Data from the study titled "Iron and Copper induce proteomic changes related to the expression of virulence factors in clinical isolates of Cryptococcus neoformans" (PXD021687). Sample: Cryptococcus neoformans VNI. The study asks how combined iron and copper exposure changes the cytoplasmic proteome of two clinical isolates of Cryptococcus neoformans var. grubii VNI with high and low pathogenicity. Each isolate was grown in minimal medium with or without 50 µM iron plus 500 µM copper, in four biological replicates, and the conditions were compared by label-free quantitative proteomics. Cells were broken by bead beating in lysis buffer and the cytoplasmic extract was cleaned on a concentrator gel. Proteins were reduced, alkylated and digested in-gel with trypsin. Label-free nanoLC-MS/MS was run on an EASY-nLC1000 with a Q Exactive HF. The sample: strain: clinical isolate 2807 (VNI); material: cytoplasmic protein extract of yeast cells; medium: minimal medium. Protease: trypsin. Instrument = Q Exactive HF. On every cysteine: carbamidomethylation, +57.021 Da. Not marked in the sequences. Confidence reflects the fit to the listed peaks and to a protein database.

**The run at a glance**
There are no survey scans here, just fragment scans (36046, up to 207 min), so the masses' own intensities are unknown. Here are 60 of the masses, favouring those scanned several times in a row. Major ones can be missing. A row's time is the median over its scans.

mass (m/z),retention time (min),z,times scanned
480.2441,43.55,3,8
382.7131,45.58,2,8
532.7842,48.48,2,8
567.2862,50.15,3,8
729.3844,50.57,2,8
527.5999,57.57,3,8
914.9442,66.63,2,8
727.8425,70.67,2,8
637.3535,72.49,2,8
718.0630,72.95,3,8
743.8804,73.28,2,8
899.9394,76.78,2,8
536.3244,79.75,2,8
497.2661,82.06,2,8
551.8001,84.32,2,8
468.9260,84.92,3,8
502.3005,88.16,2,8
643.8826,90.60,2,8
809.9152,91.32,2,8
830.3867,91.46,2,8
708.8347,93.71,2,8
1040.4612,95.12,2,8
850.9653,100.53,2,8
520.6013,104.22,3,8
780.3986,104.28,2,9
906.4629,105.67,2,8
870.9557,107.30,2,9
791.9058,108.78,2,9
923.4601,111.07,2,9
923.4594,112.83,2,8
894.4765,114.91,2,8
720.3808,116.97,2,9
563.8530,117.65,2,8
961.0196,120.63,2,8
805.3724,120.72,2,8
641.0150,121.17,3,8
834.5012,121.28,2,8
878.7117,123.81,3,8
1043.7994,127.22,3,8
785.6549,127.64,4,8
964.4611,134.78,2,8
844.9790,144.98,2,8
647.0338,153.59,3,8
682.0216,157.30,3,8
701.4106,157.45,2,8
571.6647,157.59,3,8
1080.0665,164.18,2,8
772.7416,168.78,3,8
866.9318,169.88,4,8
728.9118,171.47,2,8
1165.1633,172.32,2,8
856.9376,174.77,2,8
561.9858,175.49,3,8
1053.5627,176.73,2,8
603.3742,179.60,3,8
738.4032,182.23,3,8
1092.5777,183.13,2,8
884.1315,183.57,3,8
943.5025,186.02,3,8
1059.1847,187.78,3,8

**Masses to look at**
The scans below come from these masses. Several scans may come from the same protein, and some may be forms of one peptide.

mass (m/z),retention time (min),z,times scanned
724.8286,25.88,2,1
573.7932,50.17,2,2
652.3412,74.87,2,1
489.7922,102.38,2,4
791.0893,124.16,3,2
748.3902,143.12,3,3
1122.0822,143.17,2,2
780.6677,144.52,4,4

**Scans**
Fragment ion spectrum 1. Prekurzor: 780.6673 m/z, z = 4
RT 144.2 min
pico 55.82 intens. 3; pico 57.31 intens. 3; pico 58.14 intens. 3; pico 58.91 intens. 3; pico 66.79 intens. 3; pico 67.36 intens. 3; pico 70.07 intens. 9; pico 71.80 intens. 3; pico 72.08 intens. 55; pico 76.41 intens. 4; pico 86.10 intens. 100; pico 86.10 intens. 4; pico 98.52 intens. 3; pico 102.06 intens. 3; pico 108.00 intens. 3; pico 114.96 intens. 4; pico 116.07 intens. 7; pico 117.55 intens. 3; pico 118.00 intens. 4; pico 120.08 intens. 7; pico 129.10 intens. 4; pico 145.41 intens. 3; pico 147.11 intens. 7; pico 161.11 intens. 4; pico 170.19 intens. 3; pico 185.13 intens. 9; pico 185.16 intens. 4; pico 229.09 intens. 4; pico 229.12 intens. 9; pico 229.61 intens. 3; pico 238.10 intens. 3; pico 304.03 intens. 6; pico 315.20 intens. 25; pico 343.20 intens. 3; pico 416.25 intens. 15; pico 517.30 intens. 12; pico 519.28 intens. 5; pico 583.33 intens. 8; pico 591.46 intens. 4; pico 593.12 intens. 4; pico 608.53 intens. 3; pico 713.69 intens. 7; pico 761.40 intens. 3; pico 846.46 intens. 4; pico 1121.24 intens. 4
Leading candidate: no confident match

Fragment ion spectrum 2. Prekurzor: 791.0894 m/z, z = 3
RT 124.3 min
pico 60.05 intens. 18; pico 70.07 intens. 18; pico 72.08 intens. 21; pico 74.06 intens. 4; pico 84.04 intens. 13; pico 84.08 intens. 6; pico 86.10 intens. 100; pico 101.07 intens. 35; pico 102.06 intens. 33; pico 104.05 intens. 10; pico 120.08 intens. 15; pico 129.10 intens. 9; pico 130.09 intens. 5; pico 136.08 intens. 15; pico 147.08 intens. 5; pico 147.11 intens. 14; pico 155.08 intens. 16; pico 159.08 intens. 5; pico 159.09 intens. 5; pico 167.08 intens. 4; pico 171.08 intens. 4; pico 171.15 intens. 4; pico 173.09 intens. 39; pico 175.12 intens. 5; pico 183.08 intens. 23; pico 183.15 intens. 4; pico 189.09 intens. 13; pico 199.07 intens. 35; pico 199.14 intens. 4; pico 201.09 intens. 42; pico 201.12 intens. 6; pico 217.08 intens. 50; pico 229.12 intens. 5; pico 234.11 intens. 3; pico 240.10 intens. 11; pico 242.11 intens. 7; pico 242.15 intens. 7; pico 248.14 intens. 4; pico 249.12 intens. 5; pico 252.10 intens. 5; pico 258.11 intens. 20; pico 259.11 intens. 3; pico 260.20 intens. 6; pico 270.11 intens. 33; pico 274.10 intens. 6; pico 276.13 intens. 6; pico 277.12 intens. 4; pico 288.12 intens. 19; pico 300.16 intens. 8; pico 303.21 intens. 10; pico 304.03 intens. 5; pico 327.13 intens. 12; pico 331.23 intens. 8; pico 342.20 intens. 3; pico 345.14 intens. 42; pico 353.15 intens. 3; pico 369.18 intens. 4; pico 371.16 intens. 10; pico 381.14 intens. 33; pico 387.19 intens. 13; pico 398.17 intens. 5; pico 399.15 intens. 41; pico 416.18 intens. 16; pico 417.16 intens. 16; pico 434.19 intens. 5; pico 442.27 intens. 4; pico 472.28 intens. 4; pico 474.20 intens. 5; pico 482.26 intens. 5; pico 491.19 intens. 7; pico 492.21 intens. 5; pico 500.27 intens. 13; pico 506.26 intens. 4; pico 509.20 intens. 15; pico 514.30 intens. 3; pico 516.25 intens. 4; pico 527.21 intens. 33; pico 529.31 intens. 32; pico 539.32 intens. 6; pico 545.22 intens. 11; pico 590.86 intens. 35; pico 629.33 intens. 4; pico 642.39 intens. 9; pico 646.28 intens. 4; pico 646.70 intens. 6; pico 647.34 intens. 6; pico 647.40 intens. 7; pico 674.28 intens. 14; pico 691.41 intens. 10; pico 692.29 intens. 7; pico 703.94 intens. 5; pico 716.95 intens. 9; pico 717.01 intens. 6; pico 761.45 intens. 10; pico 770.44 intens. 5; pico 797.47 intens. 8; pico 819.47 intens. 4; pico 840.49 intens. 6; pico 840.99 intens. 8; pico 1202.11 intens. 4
Leading candidate: EASEQFSADLLPSLLQLPERK (99%)
Protein: Saccharopine dehydrogenase [NAD(+), L-lysine-forming] (CNAG_06849, J9VJI8)
Interpreted peaks: 147.11: y1 +K, 74.06: y1^2+, 303.21: y2 +R, 529.31: y4 +PE, 642.39: y5 +L, 442.27: y7^2+ +LQ, 590.86: y10^2+ +PSL, 647.40: y11^2+ +L, 703.94: y12^2+ +L, 761.45: y13^2+ +D, 840.49: y15^2+ +SA, 201.09: b2 +EA, 288.12: b3 +S, 417.16: b4 +E, 545.22: b5 +Q, 692.29: b6 +F, 129.10: y1-18, 130.09: y1-17, 183.08: b2-18, 270.11: b3-18, 399.15: b4-18, 527.21: b5-18, 674.28: b6-18, 102.06: a1, 173.09: a2, 159.08: int AS, 189.09: int SE-28, 199.07: int SE-18, 201.12: int SL, 217.08: int SE, 229.12: int DL, 240.10: int EQ-18, 242.15: int LQ, 248.14: int QF-28, 258.11: int EQ, 274.10: int SAD, 276.13: int QF, 300.16: int ADL, 327.13: int SEQ-18, 342.20: int DLL, 345.14: int SEQ, 387.19: int SADL, 416.18: int ASEQ, 492.21: int SEQF, 539.32: int PSLLQ, 60.05: Imm-S, 70.07: Imm-P, 84.04: Imm-E-18, 84.08: Imm-K-17, 86.10: Imm-L/I, 101.07: Imm-Q, 120.08: Imm-F, 840.99: y15^2+ isotope

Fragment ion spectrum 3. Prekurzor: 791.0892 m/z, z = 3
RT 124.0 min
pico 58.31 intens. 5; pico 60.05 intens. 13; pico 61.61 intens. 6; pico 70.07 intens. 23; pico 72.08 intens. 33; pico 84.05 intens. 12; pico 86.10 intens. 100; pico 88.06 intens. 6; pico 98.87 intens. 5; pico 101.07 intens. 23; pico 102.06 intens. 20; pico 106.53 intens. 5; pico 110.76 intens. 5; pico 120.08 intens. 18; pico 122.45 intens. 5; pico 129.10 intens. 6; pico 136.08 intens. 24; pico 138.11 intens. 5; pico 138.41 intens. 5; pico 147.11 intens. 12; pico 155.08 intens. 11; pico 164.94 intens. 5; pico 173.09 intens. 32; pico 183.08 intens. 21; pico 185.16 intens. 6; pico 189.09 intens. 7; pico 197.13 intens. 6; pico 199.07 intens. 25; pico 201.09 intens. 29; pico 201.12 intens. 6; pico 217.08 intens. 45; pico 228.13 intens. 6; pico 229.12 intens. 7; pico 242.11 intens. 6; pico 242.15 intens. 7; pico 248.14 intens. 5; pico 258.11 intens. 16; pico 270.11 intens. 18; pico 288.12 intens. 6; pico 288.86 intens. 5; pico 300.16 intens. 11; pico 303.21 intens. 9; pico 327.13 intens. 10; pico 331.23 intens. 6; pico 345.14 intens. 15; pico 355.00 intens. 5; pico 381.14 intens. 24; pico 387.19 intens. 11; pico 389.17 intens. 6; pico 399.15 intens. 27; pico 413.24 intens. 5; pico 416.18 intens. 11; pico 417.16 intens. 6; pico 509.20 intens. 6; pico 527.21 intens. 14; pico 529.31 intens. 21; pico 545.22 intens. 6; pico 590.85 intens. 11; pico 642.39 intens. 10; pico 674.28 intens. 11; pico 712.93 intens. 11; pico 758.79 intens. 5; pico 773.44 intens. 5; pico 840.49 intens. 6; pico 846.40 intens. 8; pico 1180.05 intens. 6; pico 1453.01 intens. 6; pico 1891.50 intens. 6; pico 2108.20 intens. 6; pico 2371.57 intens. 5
The same precursor as scan 2 and at about the same time. Recurring here: that scan's b4, b5, y1, y2, y4, y5, y10^2+ and y15^2+.
Leading candidate: EASEQFSADLLPSLLQLPERK (99%)
Protein: Saccharopine dehydrogenase [NAD(+), L-lysine-forming] (CNAG_06849, J9VJI8)
Interpreted peaks: 147.11: y1 +K, 303.21: y2 +R, 529.31: y4 +PE, 642.39: y5 +L, 590.85: y10^2+, 840.49: y15^2+, 201.09: b2 +EA, 288.12: b3 +S, 417.16: b4 +E, 545.22: b5 +Q, 129.10: y1-18, 183.08: b2-18, 270.11: b3-18, 399.15: b4-18, 527.21: b5-18, 674.28: b6-18, 102.06: a1, 173.09: a2, 389.17: a4, 189.09: int SE-28, 199.07: int SE-18, 201.12: int SL, 217.08: int SE, 229.12: int DL, 242.15: int LQ, 258.11: int EQ, 300.16: int ADL, 327.13: int SEQ-18, 345.14: int SEQ, 387.19: int SADL, 413.24: int ADLL, 416.18: int ASEQ, 60.05: Imm-S, 70.07: Imm-P, 84.05: Imm-E-18, 86.10: Imm-L/I, 101.07: Imm-Q, 120.08: Imm-F

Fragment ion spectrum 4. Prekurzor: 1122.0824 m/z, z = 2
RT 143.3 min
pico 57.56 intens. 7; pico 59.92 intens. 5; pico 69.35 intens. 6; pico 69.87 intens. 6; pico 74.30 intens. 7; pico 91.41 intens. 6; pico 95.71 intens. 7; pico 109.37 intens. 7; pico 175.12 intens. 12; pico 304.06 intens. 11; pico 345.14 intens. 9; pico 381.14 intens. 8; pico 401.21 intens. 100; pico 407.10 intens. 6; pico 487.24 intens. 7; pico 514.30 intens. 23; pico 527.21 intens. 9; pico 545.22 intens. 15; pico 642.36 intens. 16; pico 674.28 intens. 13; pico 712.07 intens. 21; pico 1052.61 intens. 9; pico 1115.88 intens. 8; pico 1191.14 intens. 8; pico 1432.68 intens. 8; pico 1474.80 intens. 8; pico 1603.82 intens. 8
Compared with scan 3, this peptide measures about 128.10 Da lighter. Recurring here: scan 3's b5. Moved by the same mass: scan 3's y2 to 175.12 (y1 here), y4 to 401.21 (y3 here), y5 to 514.30 (y4 here).
Leading candidate: EASEQFSADLLPSLLQLPER (90%)
Protein: Saccharopine dehydrogenase [NAD(+), L-lysine-forming] (CNAG_06849, J9VJI8)
Interpreted peaks: 175.12: y1 +R, 401.21: y3 +PE, 514.30: y4 +L, 642.36: y5 +Q, 1052.61: y9, 545.22: b5, 527.21: b5-18, 674.28: b6-18, 345.14: int SEQ

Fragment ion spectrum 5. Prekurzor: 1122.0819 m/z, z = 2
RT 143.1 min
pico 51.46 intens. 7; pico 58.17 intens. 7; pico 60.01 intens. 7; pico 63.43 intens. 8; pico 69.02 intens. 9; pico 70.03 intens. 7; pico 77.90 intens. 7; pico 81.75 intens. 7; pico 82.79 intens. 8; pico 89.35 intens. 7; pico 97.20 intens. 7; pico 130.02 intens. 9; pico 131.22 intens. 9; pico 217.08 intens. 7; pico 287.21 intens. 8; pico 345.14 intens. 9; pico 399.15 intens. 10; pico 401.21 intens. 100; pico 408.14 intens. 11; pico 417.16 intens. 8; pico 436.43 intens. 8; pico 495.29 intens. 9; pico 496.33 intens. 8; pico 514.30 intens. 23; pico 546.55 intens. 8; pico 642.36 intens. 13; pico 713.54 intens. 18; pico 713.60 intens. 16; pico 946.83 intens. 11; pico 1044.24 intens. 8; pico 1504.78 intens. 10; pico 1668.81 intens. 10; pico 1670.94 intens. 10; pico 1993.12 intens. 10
Same precursor as scan 4 and at about the same time. Recurring here: scan 4's y3, y4 and y5.
Leading candidate: EASEQFSADLLPSLLQLPER (60%) or something unlisted (40%)
Protein: Saccharopine dehydrogenase [NAD(+), L-lysine-forming] (CNAG_06849, J9VJI8), if the peptide is right
Interpreted peaks: 401.21: y3 +PER, 514.30: y4 +L, 642.36: y5 +Q, 417.16: b4, 399.15: b4-18, 345.14: int SEQ

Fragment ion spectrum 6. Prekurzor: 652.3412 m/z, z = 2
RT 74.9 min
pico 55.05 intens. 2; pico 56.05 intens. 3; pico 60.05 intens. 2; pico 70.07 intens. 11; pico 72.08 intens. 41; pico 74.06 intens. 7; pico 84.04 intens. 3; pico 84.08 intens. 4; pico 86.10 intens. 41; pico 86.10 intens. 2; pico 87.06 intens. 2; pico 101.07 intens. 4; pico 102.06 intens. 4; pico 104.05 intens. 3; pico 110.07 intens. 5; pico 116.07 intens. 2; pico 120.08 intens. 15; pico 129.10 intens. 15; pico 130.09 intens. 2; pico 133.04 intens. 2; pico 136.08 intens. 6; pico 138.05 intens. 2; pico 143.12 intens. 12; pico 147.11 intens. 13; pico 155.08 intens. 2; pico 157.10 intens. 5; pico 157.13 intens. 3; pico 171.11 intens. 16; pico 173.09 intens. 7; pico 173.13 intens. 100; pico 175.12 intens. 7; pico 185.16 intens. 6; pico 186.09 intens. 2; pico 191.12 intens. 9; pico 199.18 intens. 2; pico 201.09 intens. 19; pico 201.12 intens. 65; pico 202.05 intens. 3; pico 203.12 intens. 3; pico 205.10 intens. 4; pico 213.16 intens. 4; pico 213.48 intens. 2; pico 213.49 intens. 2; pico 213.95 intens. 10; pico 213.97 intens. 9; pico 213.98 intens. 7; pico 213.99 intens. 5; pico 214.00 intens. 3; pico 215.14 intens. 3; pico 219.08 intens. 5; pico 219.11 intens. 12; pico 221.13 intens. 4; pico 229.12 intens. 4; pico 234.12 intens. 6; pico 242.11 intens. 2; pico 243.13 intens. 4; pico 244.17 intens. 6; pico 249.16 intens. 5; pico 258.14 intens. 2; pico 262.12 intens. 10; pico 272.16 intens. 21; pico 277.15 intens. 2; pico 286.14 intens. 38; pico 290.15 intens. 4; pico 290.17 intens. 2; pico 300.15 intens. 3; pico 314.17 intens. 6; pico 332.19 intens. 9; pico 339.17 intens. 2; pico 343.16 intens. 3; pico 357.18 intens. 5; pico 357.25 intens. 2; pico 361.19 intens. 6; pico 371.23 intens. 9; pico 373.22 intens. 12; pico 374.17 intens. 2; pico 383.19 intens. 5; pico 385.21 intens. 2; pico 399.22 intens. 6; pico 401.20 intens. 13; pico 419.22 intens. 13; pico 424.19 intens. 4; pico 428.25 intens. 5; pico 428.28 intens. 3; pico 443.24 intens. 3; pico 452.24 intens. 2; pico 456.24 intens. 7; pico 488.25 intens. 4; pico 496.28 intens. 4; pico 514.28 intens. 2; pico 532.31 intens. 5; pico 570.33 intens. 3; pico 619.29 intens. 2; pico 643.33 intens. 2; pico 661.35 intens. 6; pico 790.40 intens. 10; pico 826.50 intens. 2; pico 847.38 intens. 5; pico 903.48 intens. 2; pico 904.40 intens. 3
Leading candidate: ALESLTTTPDQK (85%) or something unlisted (15%)
Protein: Mediator of RNA polymerase II transcription subunit 16 (CNAG_05772, J9VNP8)
Interpreted peaks: 147.11: y1 +K, 790.40: y7, 903.48: y8 +L, 452.24: y8^2+, 314.17: b3 +ALE, 401.20: b4 +S, 514.28: b5 +L, 129.10: y1-18, 130.09: y1-17, 258.14: y2-17, 443.24: y8-18^2+, 383.19: b4-18, 496.28: b5-18, 157.13: a2, 643.33: prec-18^2+, 60.05: Imm-S, 70.07: Imm-P, 74.06: Imm-T, 84.04: Imm-E-18, 84.08: Imm-K-17, 86.10: Imm-L/I, 101.07: Imm-Q, 102.06: Imm-E

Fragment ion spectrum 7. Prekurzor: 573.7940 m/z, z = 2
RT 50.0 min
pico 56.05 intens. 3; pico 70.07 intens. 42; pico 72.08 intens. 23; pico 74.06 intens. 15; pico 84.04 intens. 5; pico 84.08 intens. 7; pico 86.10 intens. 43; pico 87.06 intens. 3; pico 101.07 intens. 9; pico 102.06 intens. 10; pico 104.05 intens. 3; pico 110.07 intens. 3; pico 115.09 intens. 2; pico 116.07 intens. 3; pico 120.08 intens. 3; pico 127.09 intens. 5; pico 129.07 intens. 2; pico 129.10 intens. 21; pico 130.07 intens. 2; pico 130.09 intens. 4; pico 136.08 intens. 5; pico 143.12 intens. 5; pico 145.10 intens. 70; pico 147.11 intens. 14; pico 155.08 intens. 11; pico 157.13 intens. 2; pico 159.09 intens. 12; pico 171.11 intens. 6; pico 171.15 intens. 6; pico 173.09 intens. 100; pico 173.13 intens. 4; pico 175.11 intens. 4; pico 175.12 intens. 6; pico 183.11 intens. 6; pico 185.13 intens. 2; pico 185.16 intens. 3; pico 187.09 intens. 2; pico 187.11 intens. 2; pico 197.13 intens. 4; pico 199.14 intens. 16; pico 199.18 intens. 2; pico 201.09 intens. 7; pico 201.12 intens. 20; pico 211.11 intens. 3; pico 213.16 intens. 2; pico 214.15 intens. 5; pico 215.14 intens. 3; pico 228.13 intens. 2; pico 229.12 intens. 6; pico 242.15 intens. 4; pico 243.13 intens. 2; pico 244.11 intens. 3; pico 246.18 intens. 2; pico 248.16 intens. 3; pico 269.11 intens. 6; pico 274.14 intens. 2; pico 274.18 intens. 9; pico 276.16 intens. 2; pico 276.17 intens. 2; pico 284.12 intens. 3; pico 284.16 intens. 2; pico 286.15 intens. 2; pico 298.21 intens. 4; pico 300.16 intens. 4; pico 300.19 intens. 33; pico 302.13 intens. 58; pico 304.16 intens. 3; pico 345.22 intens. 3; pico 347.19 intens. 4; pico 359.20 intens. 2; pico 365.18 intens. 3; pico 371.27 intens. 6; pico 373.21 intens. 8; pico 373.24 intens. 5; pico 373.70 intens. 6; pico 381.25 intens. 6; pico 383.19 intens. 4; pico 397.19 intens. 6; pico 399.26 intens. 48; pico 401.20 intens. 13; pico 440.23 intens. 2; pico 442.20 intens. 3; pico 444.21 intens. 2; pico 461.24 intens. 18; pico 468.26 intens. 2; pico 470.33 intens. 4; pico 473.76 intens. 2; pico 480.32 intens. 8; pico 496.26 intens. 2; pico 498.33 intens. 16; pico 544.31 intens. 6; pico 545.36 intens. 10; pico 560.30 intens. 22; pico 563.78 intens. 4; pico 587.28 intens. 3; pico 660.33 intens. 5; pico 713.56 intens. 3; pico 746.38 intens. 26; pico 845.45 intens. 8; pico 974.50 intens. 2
Leading candidate: TAEVWVNAEK (99%)
Protein: Saccharopine dehydrogenase [NAD(+), L-lysine-forming] (CNAG_06849, J9VJI8)
Interpreted peaks: 147.11: y1 +K, 276.16: y2 +E, 347.19: y3 +A, 461.24: y4 +N, 560.30: y5 +V, 746.38: y6 +W, 373.70: y6^2+, 845.45: y7 +V, 974.50: y8 +E, 173.09: b2 +TA, 302.13: b3 +E, 401.20: b4 +V, 587.28: b5 +W, 129.10: y1-18, 130.09: y1-17, 444.21: y4-17, 365.18: y6-17^2+, 155.08: b2-18, 284.12: b3-18, 383.19: b4-18, 74.06: a1, 145.10: a2, 274.14: a3, 373.21: a4, 201.09: int AE, 201.12: int EV-28, 211.11: int EV-18, 229.12: int EV, 286.15: int VW, 300.16: int AEV, 72.08: Imm-V, 84.04: Imm-E-18, 84.08: Imm-K-17, 87.06: Imm-N, 102.06: Imm-E, 159.09: Imm-W

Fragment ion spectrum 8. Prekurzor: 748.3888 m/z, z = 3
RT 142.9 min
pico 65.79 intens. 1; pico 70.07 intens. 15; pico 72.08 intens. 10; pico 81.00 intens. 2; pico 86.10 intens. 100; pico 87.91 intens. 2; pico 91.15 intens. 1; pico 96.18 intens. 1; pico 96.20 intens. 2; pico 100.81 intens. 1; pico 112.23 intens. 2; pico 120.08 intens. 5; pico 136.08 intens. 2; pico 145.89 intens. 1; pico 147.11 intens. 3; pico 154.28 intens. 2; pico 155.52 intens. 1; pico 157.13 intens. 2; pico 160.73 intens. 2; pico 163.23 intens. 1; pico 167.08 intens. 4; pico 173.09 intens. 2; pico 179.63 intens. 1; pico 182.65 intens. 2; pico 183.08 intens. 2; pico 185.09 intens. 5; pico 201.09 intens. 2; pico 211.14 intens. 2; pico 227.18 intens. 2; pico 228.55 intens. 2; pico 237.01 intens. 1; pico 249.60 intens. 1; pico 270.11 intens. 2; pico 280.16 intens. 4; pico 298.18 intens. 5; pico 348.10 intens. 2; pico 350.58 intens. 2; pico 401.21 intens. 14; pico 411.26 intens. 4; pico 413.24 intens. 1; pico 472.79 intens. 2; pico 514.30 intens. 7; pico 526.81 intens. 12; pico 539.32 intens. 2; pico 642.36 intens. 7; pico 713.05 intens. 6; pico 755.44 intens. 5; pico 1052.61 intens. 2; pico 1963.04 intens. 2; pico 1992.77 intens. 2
Same neutral mass as scan 4, in a different charge state and at about the same time. Shared peaks include scan 4's y3, y4, y5 and y9.
Leading candidate: EASEQFSADLLPSLLQLPER (90%)
Protein: Saccharopine dehydrogenase [NAD(+), L-lysine-forming] (CNAG_06849, J9VJI8)
Interpreted peaks: 401.21: y3 +PER, 514.30: y4 +L, 642.36: y5 +Q, 755.44: y6 +L, 1052.61: y9 +PSL, 526.81: y9^2+, 201.09: b2 +EA, 183.08: b2-18, 270.11: b3-18, 173.09: a2, 167.08: int PS-18, 185.09: int PS, 211.14: int LP, 227.18: int LL, 280.16: int LPS-18, 298.18: int LPS, 411.26: int LLPS, 413.24: int ADLL, 539.32: int PSLLQ, 70.07: Imm-P, 86.10: Imm-L/I, 120.08: Imm-F

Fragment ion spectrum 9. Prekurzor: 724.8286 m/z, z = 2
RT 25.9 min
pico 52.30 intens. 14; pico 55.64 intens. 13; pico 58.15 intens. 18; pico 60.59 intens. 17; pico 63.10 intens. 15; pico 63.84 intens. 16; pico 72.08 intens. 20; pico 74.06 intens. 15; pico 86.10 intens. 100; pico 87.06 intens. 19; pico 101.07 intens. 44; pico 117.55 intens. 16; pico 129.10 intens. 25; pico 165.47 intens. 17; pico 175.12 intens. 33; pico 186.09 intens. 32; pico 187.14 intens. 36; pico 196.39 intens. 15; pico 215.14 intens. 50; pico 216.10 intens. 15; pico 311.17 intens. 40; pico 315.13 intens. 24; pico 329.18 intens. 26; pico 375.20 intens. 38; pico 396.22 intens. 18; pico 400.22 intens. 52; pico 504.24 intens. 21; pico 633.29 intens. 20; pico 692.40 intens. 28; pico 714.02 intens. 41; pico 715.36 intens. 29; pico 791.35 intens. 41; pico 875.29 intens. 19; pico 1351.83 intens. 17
Leading candidate: LTNAEEGTEEAER (99%)
Protein: Transcription initiation factor IIF subunit beta (CNAG_05103, J9VJG5)
Interpreted peaks: 175.12: y1 +R, 375.20: y3 +AE, 504.24: y4 +E, 633.29: y5 +E, 791.35: y7 +GT, 215.14: b2 +LT, 329.18: b3 +N, 400.22: b4 +A, 311.17: b3-18, 187.14: a2, 186.09: int NA, 216.10: int TN, 315.13: int NAE, 74.06: Imm-T, 86.10: Imm-L/I, 87.06: Imm-N

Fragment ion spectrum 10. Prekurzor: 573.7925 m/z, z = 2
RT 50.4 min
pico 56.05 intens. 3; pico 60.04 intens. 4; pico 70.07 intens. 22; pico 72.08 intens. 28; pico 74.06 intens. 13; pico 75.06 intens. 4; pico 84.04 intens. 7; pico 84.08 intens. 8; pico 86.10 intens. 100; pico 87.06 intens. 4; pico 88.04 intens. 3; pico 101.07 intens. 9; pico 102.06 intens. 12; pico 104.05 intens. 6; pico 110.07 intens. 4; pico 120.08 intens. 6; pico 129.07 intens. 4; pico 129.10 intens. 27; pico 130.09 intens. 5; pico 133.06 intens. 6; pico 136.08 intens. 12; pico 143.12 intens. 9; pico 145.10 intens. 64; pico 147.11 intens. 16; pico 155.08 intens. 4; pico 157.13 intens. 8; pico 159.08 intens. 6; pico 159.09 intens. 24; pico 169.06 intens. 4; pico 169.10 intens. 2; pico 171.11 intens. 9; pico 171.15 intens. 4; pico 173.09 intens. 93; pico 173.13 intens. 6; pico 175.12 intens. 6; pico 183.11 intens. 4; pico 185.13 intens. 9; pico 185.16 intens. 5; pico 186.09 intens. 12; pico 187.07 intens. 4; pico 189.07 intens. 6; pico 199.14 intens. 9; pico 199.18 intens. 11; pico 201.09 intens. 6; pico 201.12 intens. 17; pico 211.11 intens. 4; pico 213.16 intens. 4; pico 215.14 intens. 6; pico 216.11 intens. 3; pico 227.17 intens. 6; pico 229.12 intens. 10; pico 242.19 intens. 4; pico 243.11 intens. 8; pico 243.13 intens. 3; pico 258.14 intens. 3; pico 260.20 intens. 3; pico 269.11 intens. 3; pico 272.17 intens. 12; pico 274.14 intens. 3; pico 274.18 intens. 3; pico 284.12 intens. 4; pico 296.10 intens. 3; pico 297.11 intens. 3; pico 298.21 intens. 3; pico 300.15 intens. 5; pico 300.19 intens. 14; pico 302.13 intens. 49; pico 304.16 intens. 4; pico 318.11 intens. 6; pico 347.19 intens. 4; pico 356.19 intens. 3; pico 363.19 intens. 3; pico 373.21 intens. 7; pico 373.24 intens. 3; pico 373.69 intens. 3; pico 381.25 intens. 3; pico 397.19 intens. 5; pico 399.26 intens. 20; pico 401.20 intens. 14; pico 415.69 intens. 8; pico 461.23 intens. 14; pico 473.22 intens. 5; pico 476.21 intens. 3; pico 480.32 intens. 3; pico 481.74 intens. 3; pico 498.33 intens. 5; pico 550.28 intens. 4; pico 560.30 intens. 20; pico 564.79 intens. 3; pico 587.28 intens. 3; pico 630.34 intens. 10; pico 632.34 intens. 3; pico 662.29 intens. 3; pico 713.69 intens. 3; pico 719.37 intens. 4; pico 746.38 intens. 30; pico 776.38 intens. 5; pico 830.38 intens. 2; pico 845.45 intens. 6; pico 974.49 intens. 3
Same precursor as scan 7 and at about the same time. Shared peaks include that scan's y1, y3, y4, y5, y6, y6^2+, y7 and y8.
Leading candidate: TAEVWVNAEK (99%)
Protein: Saccharopine dehydrogenase [NAD(+), L-lysine-forming] (CNAG_06849, J9VJI8)
Interpreted peaks: 147.11: y1 +K, 347.19: y3 +AE, 461.23: y4 +N, 560.30: y5 +V, 746.38: y6 +W, 373.69: y6^2+, 845.45: y7 +V, 974.49: y8 +E, 173.09: b2 +TA, 302.13: b3 +E, 401.20: b4 +V, 587.28: b5 +W, 129.10: y1-18, 130.09: y1-17, 258.14: y2-18, 155.08: b2-18, 284.12: b3-18, 74.06: a1, 145.10: a2, 274.14: a3, 373.21: a4, 186.09: int NA, 201.09: int AE, 201.12: int EV-28, 211.11: int EV-18, 229.12: int EV, 300.15: int AEV, 72.08: Imm-V, 84.04: Imm-E-18, 84.08: Imm-K-17, 87.06: Imm-N, 102.06: Imm-E, 159.09: Imm-W

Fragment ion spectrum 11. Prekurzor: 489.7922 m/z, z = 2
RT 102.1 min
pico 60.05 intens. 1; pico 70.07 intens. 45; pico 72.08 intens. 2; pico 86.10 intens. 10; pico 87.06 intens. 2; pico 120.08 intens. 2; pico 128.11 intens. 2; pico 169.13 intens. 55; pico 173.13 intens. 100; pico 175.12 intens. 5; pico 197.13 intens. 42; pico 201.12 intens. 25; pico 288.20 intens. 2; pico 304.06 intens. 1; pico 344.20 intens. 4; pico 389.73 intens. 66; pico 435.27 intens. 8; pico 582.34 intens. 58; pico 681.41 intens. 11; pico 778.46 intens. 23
Leading candidate: unknown

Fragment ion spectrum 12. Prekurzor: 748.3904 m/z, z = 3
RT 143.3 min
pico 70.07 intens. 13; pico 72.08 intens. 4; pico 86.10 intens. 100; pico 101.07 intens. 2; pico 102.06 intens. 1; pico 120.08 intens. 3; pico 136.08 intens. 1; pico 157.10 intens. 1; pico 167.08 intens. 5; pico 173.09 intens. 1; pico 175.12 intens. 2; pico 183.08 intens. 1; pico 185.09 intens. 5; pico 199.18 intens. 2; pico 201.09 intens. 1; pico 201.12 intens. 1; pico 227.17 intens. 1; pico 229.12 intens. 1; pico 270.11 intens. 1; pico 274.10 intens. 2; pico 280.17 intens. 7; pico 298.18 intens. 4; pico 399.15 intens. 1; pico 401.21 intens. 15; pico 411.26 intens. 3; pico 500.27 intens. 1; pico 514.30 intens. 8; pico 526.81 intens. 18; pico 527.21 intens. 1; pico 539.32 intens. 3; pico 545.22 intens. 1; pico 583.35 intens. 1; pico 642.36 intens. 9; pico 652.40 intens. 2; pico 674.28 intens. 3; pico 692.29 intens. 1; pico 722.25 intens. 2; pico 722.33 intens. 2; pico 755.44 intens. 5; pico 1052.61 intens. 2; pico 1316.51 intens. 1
Same neutral mass as scan 4, in a different charge state and at about the same time. The peaks in common include that scan's b5, y1, y3, y4, y5 and y9.
Leading candidate: EASEQFSADLLPSLLQLPER (99%)
Protein: Saccharopine dehydrogenase [NAD(+), L-lysine-forming] (CNAG_06849, J9VJI8)
Interpreted peaks: 175.12: y1 +R, 401.21: y3 +PE, 514.30: y4 +L, 642.36: y5 +Q, 755.44: y6 +L, 1052.61: y9 +PSL, 526.81: y9^2+, 583.35: y10^2+ +L, 201.09: b2 +EA, 545.22: b5 +SEQ, 692.29: b6 +F, 183.08: b2-18, 270.11: b3-18, 399.15: b4-18, 527.21: b5-18, 674.28: b6-18, 102.06: a1, 173.09: a2, 157.10: int PS-28, 167.08: int PS-18, 185.09: int PS, 199.18: int LL-28, 201.12: int SL, 227.17: int LL, 229.12: int DL, 274.10: int SAD, 280.17: int LPS-18, 298.18: int LPS, 411.26: int LLPS, 539.32: int PSLLQ, 652.40: int PSLLQL, 70.07: Imm-P, 86.10: Imm-L/I, 101.07: Imm-Q, 120.08: Imm-F

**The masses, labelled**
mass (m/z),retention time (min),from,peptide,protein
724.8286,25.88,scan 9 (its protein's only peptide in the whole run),LTNAEEGTEEAER,Transcription initiation factor IIF subunit beta (J9VJG5) (rests on one peptide)
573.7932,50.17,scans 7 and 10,TAEVWVNAEK,"Saccharopine dehydrogenase [NAD(+), L-lysine-forming] (J9VJI8)"
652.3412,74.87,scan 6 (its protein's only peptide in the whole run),ALESLTTTPDQK,Mediator of RNA polymerase II transcription subunit 16 (J9VNP8) (rests on one peptide)
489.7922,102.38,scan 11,unlabelled,-
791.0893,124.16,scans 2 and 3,EASEQFSADLLPSLLQLPERK,"Saccharopine dehydrogenase [NAD(+), L-lysine-forming] (J9VJI8)"
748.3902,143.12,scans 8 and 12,EASEQFSADLLPSLLQLPER,"Saccharopine dehydrogenase [NAD(+), L-lysine-forming] (J9VJI8)"
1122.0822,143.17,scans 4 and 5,EASEQFSADLLPSLLQLPER,"Saccharopine dehydrogenase [NAD(+), L-lysine-forming] (J9VJI8)"
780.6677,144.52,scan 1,unlabelled,-

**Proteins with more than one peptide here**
- Scans 2, 3, 4, 7, 8, 10 and 12: 3 peptides of Saccharopine dehydrogenase [NAD(+), L-lysine-forming] (CNAG_06849, J9VJI8). These scans cover residues 345-375 of its 395 residues. Scan 5 may belong here too.